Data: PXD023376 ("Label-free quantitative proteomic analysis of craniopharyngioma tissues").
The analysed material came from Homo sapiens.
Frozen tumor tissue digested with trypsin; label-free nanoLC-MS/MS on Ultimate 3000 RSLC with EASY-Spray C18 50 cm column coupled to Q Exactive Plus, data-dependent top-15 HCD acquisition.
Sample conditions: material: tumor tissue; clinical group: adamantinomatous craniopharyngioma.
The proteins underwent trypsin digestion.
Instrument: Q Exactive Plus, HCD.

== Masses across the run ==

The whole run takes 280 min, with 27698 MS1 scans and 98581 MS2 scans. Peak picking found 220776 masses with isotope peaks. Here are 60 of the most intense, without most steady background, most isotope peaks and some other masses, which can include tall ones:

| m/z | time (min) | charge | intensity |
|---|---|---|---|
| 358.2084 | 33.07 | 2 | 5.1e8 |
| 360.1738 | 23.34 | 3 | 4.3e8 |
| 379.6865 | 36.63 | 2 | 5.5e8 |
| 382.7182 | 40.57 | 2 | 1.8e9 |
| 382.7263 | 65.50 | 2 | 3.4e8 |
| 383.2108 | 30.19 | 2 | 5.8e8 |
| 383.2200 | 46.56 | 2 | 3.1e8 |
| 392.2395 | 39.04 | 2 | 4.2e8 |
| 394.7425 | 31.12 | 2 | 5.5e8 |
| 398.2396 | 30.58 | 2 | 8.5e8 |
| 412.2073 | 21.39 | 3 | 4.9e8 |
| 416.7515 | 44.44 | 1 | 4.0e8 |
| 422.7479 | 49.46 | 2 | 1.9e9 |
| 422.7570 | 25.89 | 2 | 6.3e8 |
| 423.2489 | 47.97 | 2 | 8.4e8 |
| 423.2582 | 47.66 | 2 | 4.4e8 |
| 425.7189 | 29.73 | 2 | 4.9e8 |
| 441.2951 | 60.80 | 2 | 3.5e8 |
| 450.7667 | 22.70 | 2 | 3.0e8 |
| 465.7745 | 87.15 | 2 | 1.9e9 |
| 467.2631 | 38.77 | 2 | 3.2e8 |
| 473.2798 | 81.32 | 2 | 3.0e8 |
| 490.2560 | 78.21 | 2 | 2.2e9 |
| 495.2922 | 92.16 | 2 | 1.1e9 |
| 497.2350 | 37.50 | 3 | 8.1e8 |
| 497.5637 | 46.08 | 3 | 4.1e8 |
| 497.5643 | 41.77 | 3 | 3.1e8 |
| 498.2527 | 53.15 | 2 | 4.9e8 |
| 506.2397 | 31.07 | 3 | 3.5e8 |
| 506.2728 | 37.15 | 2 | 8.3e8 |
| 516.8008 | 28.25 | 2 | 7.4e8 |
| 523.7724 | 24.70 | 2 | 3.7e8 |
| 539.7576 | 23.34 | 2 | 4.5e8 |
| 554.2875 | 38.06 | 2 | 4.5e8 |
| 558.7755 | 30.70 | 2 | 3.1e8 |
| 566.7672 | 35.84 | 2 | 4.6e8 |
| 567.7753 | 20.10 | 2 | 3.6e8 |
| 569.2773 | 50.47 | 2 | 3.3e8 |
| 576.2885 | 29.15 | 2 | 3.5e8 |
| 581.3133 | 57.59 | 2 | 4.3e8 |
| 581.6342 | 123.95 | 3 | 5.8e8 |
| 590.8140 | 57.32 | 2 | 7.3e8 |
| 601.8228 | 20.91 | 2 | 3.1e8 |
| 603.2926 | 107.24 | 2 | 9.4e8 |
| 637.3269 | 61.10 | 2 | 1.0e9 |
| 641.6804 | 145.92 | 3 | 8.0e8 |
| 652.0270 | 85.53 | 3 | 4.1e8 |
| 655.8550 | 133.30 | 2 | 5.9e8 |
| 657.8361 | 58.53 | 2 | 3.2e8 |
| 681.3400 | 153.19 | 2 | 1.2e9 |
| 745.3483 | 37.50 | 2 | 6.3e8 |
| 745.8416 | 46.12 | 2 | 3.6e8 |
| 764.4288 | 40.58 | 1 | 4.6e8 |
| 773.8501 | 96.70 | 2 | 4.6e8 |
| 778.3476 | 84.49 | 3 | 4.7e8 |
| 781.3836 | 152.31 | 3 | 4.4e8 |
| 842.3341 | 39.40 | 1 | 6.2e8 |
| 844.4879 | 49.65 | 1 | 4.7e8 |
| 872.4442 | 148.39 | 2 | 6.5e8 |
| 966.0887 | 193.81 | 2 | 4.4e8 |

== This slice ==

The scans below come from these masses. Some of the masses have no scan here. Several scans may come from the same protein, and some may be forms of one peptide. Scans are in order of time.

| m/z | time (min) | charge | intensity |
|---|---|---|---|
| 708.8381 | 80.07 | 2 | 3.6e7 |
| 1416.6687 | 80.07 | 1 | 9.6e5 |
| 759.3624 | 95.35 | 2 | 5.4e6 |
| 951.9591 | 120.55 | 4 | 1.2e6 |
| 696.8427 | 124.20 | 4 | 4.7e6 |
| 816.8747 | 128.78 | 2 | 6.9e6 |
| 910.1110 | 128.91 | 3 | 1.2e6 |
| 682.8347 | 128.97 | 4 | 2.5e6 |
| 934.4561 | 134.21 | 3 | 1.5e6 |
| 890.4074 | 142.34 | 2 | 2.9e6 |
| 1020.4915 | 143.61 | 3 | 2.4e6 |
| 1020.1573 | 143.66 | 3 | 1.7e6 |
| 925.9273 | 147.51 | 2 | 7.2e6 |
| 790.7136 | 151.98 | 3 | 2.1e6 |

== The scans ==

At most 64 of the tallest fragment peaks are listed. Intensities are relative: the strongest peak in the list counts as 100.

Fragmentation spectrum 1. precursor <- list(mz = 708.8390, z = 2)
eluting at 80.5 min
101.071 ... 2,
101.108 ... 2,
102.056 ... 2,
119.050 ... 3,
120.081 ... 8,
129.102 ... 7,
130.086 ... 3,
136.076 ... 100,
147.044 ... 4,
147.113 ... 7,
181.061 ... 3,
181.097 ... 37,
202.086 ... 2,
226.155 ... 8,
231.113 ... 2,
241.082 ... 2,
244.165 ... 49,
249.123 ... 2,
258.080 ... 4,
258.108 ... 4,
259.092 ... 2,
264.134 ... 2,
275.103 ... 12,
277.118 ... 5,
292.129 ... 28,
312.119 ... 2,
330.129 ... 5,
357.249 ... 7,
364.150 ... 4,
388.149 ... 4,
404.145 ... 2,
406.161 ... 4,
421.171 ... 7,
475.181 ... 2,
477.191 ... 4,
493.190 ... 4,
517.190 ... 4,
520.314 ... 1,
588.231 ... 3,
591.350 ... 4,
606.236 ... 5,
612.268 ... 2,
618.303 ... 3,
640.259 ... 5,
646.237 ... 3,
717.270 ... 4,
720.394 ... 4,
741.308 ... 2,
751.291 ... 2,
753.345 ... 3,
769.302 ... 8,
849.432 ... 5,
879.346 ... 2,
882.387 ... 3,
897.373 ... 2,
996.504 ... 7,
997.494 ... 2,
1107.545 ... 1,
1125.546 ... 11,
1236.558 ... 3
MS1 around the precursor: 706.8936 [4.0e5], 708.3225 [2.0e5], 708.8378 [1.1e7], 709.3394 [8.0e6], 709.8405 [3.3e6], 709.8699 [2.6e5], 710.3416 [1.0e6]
Leading candidate: YQEFEEAYIPK
Match probability: 99%
Peak annotations: 101.07 immonium Q, 101.11 immonium K, 102.06 immonium E, 120.08 immonium F, 129.10 y1-H2O, 130.09 y1-NH3, 136.08 immonium Y, 147.11 y1, 226.16 y2-H2O, 241.08 EE-H2O internal, 244.17 y2, 249.12 EF-CO internal, 258.11 QE internal, 259.09 EE internal, 264.13 a2, 275.10 b2-NH3, 277.12 EF internal, 292.13 b2, 312.12 EEA-H2O internal, 330.13 EEA internal, 357.25 y3, 364.15 EAY internal, 388.15 EFE-H2O internal, 404.15 b3-NH3, 406.16 EFE internal, 421.17 b3, 493.19 EEAY internal, 520.31 y4, 591.35 y5, 618.30 y10-H2O++, 720.39 y6, 849.43 y7, 879.35 b7-H2O, 996.50 y8, 1107.55 y9-H2O, 1125.55 y9

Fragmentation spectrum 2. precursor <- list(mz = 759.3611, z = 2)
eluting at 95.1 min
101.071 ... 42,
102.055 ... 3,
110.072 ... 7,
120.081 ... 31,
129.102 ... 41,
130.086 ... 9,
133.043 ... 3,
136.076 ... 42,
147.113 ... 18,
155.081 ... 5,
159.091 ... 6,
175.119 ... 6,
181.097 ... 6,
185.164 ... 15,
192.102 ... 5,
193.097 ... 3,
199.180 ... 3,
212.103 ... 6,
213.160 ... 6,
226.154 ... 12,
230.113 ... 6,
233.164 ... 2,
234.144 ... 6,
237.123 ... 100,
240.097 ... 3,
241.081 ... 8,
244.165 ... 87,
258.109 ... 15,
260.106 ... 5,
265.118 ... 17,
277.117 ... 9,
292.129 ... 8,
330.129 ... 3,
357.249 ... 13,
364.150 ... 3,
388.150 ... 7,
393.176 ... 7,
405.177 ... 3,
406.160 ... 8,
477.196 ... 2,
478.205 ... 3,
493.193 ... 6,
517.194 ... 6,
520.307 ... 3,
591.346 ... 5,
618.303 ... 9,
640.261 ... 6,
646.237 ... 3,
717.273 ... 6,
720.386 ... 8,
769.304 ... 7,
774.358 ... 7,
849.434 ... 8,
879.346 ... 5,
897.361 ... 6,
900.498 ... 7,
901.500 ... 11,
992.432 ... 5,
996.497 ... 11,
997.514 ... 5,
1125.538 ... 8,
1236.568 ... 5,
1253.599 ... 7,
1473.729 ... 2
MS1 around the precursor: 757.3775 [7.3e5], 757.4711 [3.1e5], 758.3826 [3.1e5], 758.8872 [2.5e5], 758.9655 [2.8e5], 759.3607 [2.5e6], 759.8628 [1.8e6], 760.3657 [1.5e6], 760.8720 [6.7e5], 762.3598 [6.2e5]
Relative to scan 1, this peptide measures about 101.04 Da heavier. Recurring here: scan 1's y2, y3, y4, y5, y6, y7, y8 and y9. Moved by the same mass: that scan's b2 to 393.18 (b3 here).
Leading candidate: TYQEFEEAYIPK
Match probability: 99%
Peak annotations: 101.07 immonium Q, 102.06 immonium E, 120.08 immonium F, 129.10 y1-H2O, 130.09 y1-NH3, 136.08 immonium Y, 147.11 y1, 226.15 y2-H2O, 230.11 QE-CO internal, 237.12 a2, 240.10 QE-H2O internal, 244.17 y2, 258.11 QE internal, 265.12 b2, 277.12 EF internal, 292.13 YQ internal, 330.13 EEA internal, 357.25 y3, 364.15 EAY internal, 388.15 EFE-H2O internal, 393.18 b3, 405.18 QEF internal, 406.16 EFE internal, 477.20 FEEA internal, 493.19 EEAY internal, 520.31 y4, 591.35 y5, 618.30 y10-H2O++, 720.39 y6, 849.43 y7, 996.50 y8, 1125.54 y9, 1236.57 y10-NH3, 1253.60 y10

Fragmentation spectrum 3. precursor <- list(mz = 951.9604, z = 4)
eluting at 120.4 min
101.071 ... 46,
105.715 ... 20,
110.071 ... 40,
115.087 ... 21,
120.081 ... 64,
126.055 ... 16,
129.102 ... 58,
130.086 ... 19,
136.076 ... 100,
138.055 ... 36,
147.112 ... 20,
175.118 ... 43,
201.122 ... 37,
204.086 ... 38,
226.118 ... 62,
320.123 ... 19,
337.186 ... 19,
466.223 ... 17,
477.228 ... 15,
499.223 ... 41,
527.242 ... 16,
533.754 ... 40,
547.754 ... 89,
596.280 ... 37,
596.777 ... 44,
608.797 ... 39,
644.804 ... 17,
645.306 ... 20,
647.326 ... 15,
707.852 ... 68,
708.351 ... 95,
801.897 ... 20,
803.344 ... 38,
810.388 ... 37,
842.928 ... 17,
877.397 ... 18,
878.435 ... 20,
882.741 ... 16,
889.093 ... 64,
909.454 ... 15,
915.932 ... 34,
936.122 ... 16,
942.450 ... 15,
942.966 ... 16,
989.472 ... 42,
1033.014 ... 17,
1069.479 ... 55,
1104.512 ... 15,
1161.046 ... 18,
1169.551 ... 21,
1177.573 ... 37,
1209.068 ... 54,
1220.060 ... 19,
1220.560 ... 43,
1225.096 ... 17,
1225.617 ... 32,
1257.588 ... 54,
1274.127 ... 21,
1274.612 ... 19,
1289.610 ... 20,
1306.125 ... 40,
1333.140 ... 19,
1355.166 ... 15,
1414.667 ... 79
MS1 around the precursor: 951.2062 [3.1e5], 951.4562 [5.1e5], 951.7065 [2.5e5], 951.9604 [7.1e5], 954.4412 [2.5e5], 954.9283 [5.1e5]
Leading candidate: EQKYSFLQNPQTSLC(cam)FSESIPTPSNREETQQK picked at isotope +3
Match probability: 85%
Peak annotations: 101.07 immonium Q, 120.08 immonium F, 129.10 y1-H2O, 130.09 y1-NH3, 136.08 immonium Y, 147.11 y1, 608.80 y10++, 707.85 y12++, 708.35 y12++ isotope, 878.44 b7-H2O, 915.93 y16++, 989.47 y17++, 1069.48 y18++, 1161.05 y20-NH3++, 1169.55 y20++, 1220.06 y21++, 1220.56 y21++ isotope, 1333.14 b23-H2O++, 1414.67 y12

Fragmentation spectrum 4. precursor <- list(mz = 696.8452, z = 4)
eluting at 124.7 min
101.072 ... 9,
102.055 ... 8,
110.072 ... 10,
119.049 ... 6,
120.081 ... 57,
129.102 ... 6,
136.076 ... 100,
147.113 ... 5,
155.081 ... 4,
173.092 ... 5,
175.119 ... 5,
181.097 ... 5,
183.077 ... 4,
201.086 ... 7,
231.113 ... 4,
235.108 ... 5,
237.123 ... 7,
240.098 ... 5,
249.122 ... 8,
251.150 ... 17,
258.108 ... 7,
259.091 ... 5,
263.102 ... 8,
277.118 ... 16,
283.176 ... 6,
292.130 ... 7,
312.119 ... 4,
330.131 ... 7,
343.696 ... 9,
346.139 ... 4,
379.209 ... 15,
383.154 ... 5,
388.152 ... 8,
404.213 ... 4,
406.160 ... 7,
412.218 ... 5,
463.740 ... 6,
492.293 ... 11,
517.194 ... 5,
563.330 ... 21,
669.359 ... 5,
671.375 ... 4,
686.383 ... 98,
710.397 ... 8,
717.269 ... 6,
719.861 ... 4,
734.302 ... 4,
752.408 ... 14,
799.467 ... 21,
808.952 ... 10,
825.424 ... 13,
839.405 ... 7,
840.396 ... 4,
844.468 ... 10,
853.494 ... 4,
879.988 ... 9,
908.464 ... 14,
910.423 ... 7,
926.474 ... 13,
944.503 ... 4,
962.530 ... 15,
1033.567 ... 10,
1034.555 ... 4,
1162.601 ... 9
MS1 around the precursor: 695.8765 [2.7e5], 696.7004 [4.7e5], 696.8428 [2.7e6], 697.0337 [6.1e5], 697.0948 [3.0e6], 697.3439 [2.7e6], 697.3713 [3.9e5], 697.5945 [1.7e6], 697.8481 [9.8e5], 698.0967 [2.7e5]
Leading candidate: LHQLAFDTYQEFEEAYIPK(cam)EQK
Match probability: 75%
Peak annotations: 101.07 immonium Q, 102.06 immonium E, 110.07 immonium H, 120.08 immonium F, 129.10 y1-H2O, 136.08 immonium Y, 147.11 y1, 173.09 EA-CO internal, 183.08 EA-H2O internal, 201.09 EA internal, 235.11 AY internal, 240.10 QE-H2O internal, 249.12 EF-CO internal, 251.15 b2, 258.11 QE internal, 259.09 EE internal, 263.10 FD internal, 277.12 EF internal, 283.18 PK(cam) internal, 292.13 YQ internal, 312.12 EEA-H2O internal, 330.13 EEA internal, 343.70 y5++, 379.21 b3, 388.15 EFE-H2O internal, 404.21 y3, 406.16 EFE internal, 412.22 PK(cam)E internal, 463.74 b8++, 492.29 b4, 563.33 b5, 669.36 y5-NH3, 686.38 y5, 710.40 b6, 719.86 y11++, 799.47 y6, 825.42 b7, 839.41 y13-H2O++, 908.46 b8-H2O, 926.47 b8, 962.53 y7, 1033.57 y8, 1162.60 y9

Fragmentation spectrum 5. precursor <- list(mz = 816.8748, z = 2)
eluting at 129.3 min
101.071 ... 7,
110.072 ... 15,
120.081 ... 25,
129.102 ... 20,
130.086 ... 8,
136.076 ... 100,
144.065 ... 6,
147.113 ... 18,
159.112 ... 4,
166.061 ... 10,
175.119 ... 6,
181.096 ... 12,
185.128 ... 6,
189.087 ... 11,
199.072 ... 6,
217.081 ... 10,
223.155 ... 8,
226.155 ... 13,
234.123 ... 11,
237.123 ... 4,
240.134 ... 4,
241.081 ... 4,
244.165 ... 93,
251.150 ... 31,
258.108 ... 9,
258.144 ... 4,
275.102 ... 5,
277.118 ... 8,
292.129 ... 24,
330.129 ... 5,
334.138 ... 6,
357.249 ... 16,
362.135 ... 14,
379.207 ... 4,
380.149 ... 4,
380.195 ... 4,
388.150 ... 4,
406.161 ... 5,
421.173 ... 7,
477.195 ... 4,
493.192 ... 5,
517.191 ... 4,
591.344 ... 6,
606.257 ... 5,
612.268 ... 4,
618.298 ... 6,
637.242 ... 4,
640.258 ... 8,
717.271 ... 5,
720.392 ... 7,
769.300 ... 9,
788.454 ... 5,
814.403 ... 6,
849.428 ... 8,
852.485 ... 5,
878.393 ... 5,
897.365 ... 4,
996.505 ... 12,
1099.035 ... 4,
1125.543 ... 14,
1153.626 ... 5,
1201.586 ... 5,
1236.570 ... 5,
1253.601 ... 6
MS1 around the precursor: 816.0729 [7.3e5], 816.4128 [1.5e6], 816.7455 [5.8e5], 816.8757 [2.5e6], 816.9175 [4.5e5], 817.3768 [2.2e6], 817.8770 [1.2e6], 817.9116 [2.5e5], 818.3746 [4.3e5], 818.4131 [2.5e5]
Compared with scan 2, the neutral mass is about 115.03 Da heavier. Shared peaks include scan 2's y2, y3, y5, y6, y7, y8, y9 and y10. Moved by the same mass: scan 2's b2 to 380.15 (b3 here).
Leading candidate: DTYQEFEEAYIPK
Match probability: 99%
Peak annotations: 101.07 immonium Q, 120.08 immonium F, 129.10 y1-H2O, 130.09 y1-NH3, 136.08 immonium Y, 147.11 y1, 189.09 a2, 199.07 b2-H2O, 217.08 b2, 226.16 y2-H2O, 244.17 y2, 258.11 QE internal, 277.12 EF internal, 292.13 YQ internal, 330.13 EEA internal, 357.25 y3, 362.14 b3-H2O, 380.15 b3, 388.15 EFE-H2O internal, 406.16 EFE internal, 421.17 YQE internal, 477.20 FEEA internal, 493.19 EEAY internal, 591.34 y5, 618.30 y10-H2O++, 637.24 b5, 720.39 y6, 849.43 y7, 996.51 y8, 1125.54 y9, 1236.57 y10-NH3, 1253.60 y10

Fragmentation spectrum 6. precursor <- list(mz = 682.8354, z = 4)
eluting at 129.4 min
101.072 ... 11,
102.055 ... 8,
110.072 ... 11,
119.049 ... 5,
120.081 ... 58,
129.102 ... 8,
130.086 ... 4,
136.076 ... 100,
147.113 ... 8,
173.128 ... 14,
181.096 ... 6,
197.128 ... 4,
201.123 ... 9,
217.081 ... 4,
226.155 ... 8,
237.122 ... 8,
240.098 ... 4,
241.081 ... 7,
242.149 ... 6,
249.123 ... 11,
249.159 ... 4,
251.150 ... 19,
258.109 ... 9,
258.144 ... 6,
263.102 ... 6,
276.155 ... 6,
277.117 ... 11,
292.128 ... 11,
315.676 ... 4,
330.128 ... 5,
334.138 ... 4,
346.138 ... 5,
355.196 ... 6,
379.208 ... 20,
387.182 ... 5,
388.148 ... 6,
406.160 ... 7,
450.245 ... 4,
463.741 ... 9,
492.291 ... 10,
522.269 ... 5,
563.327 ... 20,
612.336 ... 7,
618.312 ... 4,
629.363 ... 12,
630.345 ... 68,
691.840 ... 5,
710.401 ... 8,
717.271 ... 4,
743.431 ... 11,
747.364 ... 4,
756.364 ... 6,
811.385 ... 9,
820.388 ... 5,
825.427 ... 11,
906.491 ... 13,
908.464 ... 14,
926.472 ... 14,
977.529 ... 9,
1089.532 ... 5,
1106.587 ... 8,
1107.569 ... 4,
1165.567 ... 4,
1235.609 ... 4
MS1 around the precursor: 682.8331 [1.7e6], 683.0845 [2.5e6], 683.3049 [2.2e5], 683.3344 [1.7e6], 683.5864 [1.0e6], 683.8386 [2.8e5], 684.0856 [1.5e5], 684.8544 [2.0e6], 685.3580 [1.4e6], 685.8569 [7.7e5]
Leading candidate: LHQLAFDTYQEFEEAYIPKEQ(deam)K
Match probability: 99%
Peak annotations: 101.07 immonium Q, 102.06 immonium E, 110.07 immonium H, 120.08 immonium F, 129.10 y1-H2O, 130.09 y1-NH3, 136.08 immonium Y, 147.11 y1, 217.08 DT internal, 226.16 PK internal, 240.10 QE-H2O internal, 242.15 QL internal, 249.12 EF-CO internal, 251.15 b2, 258.11 QE internal, 258.14 y4-H2O++, 263.10 FD internal, 276.16 y2, 277.12 EF internal, 292.13 YQ internal, 315.68 y5++, 330.13 EEA internal, 334.14 AFD internal, 355.20 PKE internal, 379.21 b3, 387.18 y3-H2O, 388.15 EFE-H2O internal, 406.16 EFE internal, 450.25 HQLA internal, 463.74 b8++, 492.29 b4, 563.33 b5, 612.34 y5-H2O, 618.31 y10++, 630.35 y5, 691.84 y11++, 710.40 b6, 743.43 y6, 747.36 b12++, 756.36 y12++, 811.39 y13-H2O++, 820.39 y13++, 825.43 b7, 906.49 y7, 908.46 b8-H2O, 926.47 b8, 977.53 y8, 1089.53 b9, 1106.59 y9, 1235.61 y10

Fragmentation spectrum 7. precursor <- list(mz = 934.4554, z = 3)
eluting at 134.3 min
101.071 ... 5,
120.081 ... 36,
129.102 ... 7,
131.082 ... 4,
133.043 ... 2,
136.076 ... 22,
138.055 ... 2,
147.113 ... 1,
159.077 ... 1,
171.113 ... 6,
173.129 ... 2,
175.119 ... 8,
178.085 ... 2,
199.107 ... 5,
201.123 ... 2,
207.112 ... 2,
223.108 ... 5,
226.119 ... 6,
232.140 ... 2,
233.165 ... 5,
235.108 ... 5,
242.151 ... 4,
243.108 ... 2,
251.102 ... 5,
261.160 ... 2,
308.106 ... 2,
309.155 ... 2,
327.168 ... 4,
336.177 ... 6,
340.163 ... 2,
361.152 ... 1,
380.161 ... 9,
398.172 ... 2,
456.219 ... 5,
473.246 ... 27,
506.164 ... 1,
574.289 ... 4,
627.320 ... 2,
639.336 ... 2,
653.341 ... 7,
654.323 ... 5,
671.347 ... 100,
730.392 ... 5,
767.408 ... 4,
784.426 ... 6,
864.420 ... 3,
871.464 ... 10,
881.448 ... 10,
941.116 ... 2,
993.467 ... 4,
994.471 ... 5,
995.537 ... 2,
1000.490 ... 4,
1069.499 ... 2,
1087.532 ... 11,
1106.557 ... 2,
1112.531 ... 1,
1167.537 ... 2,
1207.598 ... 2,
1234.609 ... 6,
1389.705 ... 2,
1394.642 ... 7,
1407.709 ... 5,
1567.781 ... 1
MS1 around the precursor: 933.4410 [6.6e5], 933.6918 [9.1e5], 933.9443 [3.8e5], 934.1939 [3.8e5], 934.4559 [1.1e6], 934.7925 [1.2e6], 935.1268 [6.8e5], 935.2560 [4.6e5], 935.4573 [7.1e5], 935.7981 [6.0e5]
Leading candidate: KYSFLQNPQTSLC(cam)FSESIPTPSNR
Match probability: 99%
Peak annotations: 101.07 immonium Q, 120.08 immonium F, 133.04 immonium C(cam), 136.08 immonium Y, 171.11 PT-CO internal, 173.13 SL-CO internal, 175.12 y1, 199.11 PT internal, 201.12 SL internal, 207.11 SF-CO internal, 223.11 YS-CO internal, 226.12 PQ internal, 233.17 FL-CO internal, 235.11 SF internal, 242.15 LQ internal, 243.11 QN internal, 251.10 YS internal, 261.16 FL internal, 308.11 C(cam)F internal, 327.17 y6-H2O++, 336.18 y6++, 340.16 QNP internal, 361.15 SLC(cam) internal, 380.16 YSF-H2O internal, 398.17 YSF internal, 456.22 y4-NH3, 473.25 y4, 574.29 y5, 653.34 y6-H2O, 654.32 y6-NH3, 671.35 y6, 767.41 b6, 784.43 y7, 864.42 b7-NH3, 871.46 y8, 881.45 b7, 1000.49 y9, 1087.53 y10, 1106.56 b9, 1207.60 b10, 1234.61 y11, 1389.71 b12-H2O, 1394.64 y12, 1407.71 b12, 1567.78 b13

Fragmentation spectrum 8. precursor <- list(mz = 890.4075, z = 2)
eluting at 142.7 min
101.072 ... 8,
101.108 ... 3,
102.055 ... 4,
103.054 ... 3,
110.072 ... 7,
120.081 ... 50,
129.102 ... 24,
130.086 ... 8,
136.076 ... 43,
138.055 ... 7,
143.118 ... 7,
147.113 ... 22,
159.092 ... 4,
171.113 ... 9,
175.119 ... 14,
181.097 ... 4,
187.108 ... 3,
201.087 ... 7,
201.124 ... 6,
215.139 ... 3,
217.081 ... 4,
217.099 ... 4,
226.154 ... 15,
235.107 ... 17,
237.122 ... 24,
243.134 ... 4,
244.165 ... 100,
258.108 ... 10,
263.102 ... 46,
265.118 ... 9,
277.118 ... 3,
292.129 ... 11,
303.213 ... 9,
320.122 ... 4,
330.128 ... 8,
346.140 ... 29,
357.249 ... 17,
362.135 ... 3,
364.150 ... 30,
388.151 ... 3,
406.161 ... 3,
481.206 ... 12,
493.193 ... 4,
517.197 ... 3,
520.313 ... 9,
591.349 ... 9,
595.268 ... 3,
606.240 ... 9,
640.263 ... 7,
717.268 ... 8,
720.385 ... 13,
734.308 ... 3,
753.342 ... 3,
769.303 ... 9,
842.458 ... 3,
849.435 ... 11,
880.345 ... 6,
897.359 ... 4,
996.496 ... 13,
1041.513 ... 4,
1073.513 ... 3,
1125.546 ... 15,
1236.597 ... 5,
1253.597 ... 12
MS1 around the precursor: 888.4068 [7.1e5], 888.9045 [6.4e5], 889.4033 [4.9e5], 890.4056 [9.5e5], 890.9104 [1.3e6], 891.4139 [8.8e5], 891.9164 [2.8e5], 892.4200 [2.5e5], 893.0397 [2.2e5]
Relative to scan 5, this peptide measures about 147.07 Da heavier. Recurring here: that scan's y2, y3, y5, y6, y7, y8, y9 and y10. Moved by the same mass: that scan's b2 to 364.15 (b3 here).
Leading candidate: FDTYQEFEEAYIPK
Match probability: 99%
Peak annotations: 101.07 immonium Q, 101.11 immonium K, 102.06 immonium E, 120.08 immonium F, 129.10 y1-H2O, 130.09 y1-NH3, 136.08 immonium Y, 147.11 y1, 201.09 EA internal, 217.08 DT internal, 226.15 y2-H2O, 235.11 a2, 237.12 TY-CO internal, 244.17 y2, 258.11 QE internal, 263.10 b2, 265.12 TY internal, 277.12 EF internal, 292.13 YQ internal, 330.13 EEA internal, 346.14 b3-H2O, 357.25 y3, 364.15 b3, 388.15 EFE-H2O internal, 406.16 EFE internal, 493.19 EEAY internal, 520.31 y4, 591.35 y5, 720.39 y6, 849.44 y7, 996.50 y8, 1125.55 y9, 1253.60 y10

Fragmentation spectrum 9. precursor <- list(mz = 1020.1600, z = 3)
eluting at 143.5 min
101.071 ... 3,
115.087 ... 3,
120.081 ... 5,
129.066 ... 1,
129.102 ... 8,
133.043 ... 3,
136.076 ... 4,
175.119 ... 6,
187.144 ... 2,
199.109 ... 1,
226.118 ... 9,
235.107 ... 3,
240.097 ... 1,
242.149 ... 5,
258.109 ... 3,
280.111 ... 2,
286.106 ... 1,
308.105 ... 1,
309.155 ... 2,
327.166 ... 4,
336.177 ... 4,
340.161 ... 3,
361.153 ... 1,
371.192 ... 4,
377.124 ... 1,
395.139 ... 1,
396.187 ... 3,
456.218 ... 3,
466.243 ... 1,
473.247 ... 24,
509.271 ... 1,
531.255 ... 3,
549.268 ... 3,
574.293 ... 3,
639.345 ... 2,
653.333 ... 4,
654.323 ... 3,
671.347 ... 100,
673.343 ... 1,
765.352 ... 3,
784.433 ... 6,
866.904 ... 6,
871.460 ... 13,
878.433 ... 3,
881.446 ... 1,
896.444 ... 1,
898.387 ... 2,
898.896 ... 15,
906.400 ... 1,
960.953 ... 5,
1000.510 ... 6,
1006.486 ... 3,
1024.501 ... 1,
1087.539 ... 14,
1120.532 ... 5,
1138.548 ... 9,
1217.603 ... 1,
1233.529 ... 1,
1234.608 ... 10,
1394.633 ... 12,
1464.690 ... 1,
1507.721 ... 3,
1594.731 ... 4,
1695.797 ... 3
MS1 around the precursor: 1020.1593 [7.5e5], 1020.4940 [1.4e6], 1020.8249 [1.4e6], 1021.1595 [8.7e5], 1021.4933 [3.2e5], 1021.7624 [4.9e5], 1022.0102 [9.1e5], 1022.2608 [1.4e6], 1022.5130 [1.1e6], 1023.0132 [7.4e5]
Against scan 7, this peptide measures about 257.11 Da heavier. The peaks in common include scan 7's y6, y6++, y7, y8, y9, y10, y11 and y12. Shifted by that mass: that scan's b6 to 1024.50 (b8 here), b7 to 1138.55 (b9 here), b10 to 1464.69 (b12 here).
Leading candidate: EQKYSFLQNPQTSLC(cam)FSESIPTPSNR
Match probability: 99%
Peak annotations: 101.07 immonium Q, 120.08 immonium F, 133.04 immonium C(cam), 136.08 immonium Y, 175.12 y1, 199.11 PT internal, 226.12 PQ internal, 235.11 SF internal, 240.10 b2-H2O, 242.15 LQ internal, 258.11 b2, 280.11 C(cam)F-CO internal, 308.11 C(cam)F internal, 327.17 y6-H2O++, 336.18 y6++, 340.16 QNP internal, 361.15 SLC(cam) internal, 395.14 C(cam)FS internal, 456.22 y4-NH3, 473.25 y4, 531.26 b4-H2O, 549.27 b4, 574.29 y5, 653.33 y6-H2O, 654.32 y6-NH3, 671.35 y6, 765.35 b6-H2O, 784.43 y7, 871.46 y8, 878.43 b7-H2O, 896.44 b7, 960.95 y17++, 1000.51 y9, 1006.49 b8-H2O, 1024.50 b8, 1087.54 y10, 1120.53 b9-H2O, 1138.55 b9, 1217.60 b10-H2O, 1234.61 y11, 1394.63 y12, 1464.69 b12, 1507.72 y13, 1594.73 y14, 1695.80 y15

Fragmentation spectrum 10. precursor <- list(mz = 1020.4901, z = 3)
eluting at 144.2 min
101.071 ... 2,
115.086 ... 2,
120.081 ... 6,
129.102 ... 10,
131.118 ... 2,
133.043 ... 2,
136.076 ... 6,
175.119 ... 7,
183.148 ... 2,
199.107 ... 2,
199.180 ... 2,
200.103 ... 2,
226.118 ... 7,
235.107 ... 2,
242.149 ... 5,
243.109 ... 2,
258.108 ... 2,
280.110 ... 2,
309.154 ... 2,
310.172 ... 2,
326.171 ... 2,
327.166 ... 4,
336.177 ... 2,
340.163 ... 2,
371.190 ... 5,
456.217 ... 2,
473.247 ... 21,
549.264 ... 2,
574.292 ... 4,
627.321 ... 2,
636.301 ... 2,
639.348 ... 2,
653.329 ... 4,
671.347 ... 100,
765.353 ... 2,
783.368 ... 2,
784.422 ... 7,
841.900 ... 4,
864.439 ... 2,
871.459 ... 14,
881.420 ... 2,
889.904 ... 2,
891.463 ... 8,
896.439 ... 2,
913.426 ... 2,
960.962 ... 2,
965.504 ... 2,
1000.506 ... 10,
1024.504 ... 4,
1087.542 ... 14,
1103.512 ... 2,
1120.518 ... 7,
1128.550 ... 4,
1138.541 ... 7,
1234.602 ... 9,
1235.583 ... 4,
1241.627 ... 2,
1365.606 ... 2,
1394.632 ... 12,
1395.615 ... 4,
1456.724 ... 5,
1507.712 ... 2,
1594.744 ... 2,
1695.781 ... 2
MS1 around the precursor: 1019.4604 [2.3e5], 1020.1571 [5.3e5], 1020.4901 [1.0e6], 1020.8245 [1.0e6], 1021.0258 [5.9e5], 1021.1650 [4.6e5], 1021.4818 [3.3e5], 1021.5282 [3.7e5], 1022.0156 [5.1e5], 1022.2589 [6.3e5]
Leading candidate: EQKYSFLQNPQTSLC(cam)FSESIPTPSNR picked at isotope +1
Match probability: 98%
Peak annotations: 101.07 immonium Q, 120.08 immonium F, 133.04 immonium C(cam), 136.08 immonium Y, 175.12 y1, 199.11 PT internal, 226.12 PQ internal, 235.11 SF internal, 242.15 LQ internal, 243.11 QN internal, 258.11 b2, 327.17 y6-H2O++, 336.18 y6++, 340.16 QNP internal, 456.22 y4-NH3, 473.25 y4, 549.26 b4, 574.29 y5, 636.30 b5, 653.33 y6-H2O, 671.35 y6, 765.35 b6-H2O, 783.37 b6, 784.42 y7, 871.46 y8, 896.44 b7, 960.96 y17++, 1000.51 y9, 1024.50 b8, 1087.54 y10, 1138.54 b9, 1234.60 y11, 1235.58 b10, 1394.63 y12, 1507.71 y13, 1594.74 y14, 1695.78 y15

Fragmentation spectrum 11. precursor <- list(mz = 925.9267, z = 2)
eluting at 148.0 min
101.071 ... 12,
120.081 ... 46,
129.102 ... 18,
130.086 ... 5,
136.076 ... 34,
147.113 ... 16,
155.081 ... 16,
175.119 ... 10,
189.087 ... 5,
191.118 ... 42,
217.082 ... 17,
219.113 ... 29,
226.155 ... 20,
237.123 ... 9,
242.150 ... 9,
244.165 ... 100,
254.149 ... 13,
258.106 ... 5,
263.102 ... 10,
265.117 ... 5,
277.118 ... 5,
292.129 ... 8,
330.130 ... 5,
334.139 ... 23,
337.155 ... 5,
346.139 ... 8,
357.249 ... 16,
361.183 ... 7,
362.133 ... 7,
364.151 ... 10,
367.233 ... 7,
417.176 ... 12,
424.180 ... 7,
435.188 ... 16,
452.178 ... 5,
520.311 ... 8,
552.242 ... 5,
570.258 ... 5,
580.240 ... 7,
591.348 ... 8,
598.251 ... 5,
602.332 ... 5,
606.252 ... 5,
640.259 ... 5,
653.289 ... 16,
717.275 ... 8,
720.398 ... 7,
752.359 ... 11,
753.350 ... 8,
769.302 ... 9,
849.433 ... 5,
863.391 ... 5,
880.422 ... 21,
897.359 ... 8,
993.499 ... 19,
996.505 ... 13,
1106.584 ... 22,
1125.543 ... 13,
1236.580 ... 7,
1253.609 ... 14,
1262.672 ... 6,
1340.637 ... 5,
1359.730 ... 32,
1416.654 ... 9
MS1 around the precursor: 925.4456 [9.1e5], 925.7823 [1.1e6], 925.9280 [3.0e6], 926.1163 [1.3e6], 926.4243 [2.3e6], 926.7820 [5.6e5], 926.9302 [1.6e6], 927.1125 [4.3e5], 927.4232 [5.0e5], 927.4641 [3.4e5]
Against scan 8, this peptide measures about 71.04 Da heavier. Shared peaks include scan 8's y3, y4, y5, y6, y7, y8, y9 and y10. Moved by the same mass: that scan's b2 to 334.14 (b3 here), b3 to 435.19 (b4 here).
Leading candidate: AFDTYQEFEEAYIPK
Match probability: 99%
Peak annotations: 101.07 immonium Q, 120.08 immonium F, 129.10 y1-H2O, 130.09 y1-NH3, 136.08 immonium Y, 147.11 y1, 189.09 DT-CO internal, 191.12 a2, 217.08 DT internal, 219.11 b2, 226.16 y2-H2O, 237.12 TY-CO internal, 244.17 y2, 258.11 QE internal, 263.10 FD internal, 265.12 TY internal, 277.12 EF internal, 292.13 YQ internal, 330.13 EEA internal, 334.14 b3, 346.14 FDT-H2O internal, 357.25 y3, 364.15 FDT internal, 417.18 b4-H2O, 435.19 b4, 520.31 y4, 570.26 a5, 580.24 b5-H2O, 591.35 y5, 598.25 b5, 720.40 y6, 849.43 y7, 996.51 y8, 1125.54 y9, 1236.58 y10-NH3, 1253.61 y10, 1416.65 y11

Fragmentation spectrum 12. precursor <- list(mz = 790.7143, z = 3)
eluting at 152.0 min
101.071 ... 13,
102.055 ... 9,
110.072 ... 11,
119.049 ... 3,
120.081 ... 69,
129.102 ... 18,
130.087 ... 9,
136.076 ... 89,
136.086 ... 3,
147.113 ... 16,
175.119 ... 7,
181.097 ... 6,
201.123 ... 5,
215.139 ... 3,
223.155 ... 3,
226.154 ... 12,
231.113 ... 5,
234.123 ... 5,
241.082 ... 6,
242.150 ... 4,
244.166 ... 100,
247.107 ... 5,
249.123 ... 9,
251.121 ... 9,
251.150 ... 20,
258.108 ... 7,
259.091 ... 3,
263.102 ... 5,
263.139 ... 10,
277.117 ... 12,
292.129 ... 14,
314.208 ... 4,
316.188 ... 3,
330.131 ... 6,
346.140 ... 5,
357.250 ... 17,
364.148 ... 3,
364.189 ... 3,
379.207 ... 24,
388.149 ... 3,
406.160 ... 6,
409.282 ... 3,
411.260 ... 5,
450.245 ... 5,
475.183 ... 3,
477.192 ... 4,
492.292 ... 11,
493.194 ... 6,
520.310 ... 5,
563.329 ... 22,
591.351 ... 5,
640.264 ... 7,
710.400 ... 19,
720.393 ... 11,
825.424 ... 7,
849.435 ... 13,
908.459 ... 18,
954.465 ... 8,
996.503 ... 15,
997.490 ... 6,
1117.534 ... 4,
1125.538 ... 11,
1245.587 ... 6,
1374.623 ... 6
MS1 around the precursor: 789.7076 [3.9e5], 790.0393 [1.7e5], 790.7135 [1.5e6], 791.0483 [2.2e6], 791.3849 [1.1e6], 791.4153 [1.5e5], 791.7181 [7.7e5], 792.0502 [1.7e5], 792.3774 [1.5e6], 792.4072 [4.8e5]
Relative to scan 11, the neutral mass is about 519.28 Da heavier. Shared peaks include that scan's y2, y3, y4, y5, y6, y7, y8 and y9. Moved by the same mass: that scan's b4 to 954.47 (b8 here), b5 to 1117.53 (b9 here).
Leading candidate: LHQLAFDT(fo)YQEFEEAYIPK
Match probability: 90%
Peak annotations: 101.07 immonium Q, 102.06 immonium E, 110.07 immonium H, 120.08 immonium F, 129.10 y1-H2O, 130.09 y1-NH3, 136.08 immonium Y, 147.11 y1, 223.16 a2, 226.15 y2-H2O, 241.08 EE-H2O internal, 242.15 QL internal, 244.17 y2, 249.12 EF-CO internal, 251.15 b2, 258.11 QE internal, 259.09 EE internal, 263.10 FD internal, 277.12 EF internal, 292.13 YQ internal, 330.13 EEA internal, 346.14 EAY-H2O internal, 357.25 y3, 364.15 EAY internal, 379.21 b3, 388.15 EFE-H2O internal, 406.16 EFE internal, 450.25 HQLA internal, 492.29 b4, 493.19 EEAY internal, 520.31 y4, 563.33 b5, 591.35 y5, 710.40 b6, 720.39 y6, 825.42 b7, 849.44 y7, 954.47 b8, 996.50 y8, 1117.53 b9, 1125.54 y9, 1245.59 b10, 1374.62 b11

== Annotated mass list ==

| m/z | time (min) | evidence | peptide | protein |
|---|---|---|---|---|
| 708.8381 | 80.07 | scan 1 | YQEFEEAYIPK | GH1 |
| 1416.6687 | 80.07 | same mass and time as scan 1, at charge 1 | YQEFEEAYIPK | GH1 |
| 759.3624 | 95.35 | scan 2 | TYQEFEEAYIPK | GH1 |
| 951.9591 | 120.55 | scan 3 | EQKYSFLQNPQTSLC(cam)FSESIPTPSNREETQQK picked at isotope +3 | GH1 |
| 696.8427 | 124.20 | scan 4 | LHQLAFDTYQEFEEAYIPK(cam)EQK (uncertain) | GH1, if the peptide is right |
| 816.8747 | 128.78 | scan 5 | DTYQEFEEAYIPK | GH1 |
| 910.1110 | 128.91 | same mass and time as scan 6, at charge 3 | LHQLAFDTYQEFEEAYIPKEQ(deam)K | GH1 |
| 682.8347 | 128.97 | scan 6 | LHQLAFDTYQEFEEAYIPKEQ(deam)K | GH1 |
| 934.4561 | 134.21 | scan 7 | KYSFLQNPQTSLC(cam)FSESIPTPSNR | GH1 (or a close relative) |
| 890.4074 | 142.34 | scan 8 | FDTYQEFEEAYIPK | GH1 |
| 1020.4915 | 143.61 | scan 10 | EQKYSFLQNPQTSLC(cam)FSESIPTPSNR picked at isotope +1 | GH1 (or a close relative) |
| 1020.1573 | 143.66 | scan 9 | EQKYSFLQNPQTSLC(cam)FSESIPTPSNR | GH1 (or a close relative) |
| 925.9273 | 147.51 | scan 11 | AFDTYQEFEEAYIPK | GH1 |
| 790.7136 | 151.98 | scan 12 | LHQLAFDT(fo)YQEFEEAYIPK | GH1 |

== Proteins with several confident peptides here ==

- Scans 1, 2, 3, 5, 6, 7, 8, 9, 10, 11 and 12: 10 peptides of Somatotropin (GH1, P01241). These scans cover residues 46-96 of its 217 residues. 2 of the peptides could also come from a close relative. Scan 4 may belong here too.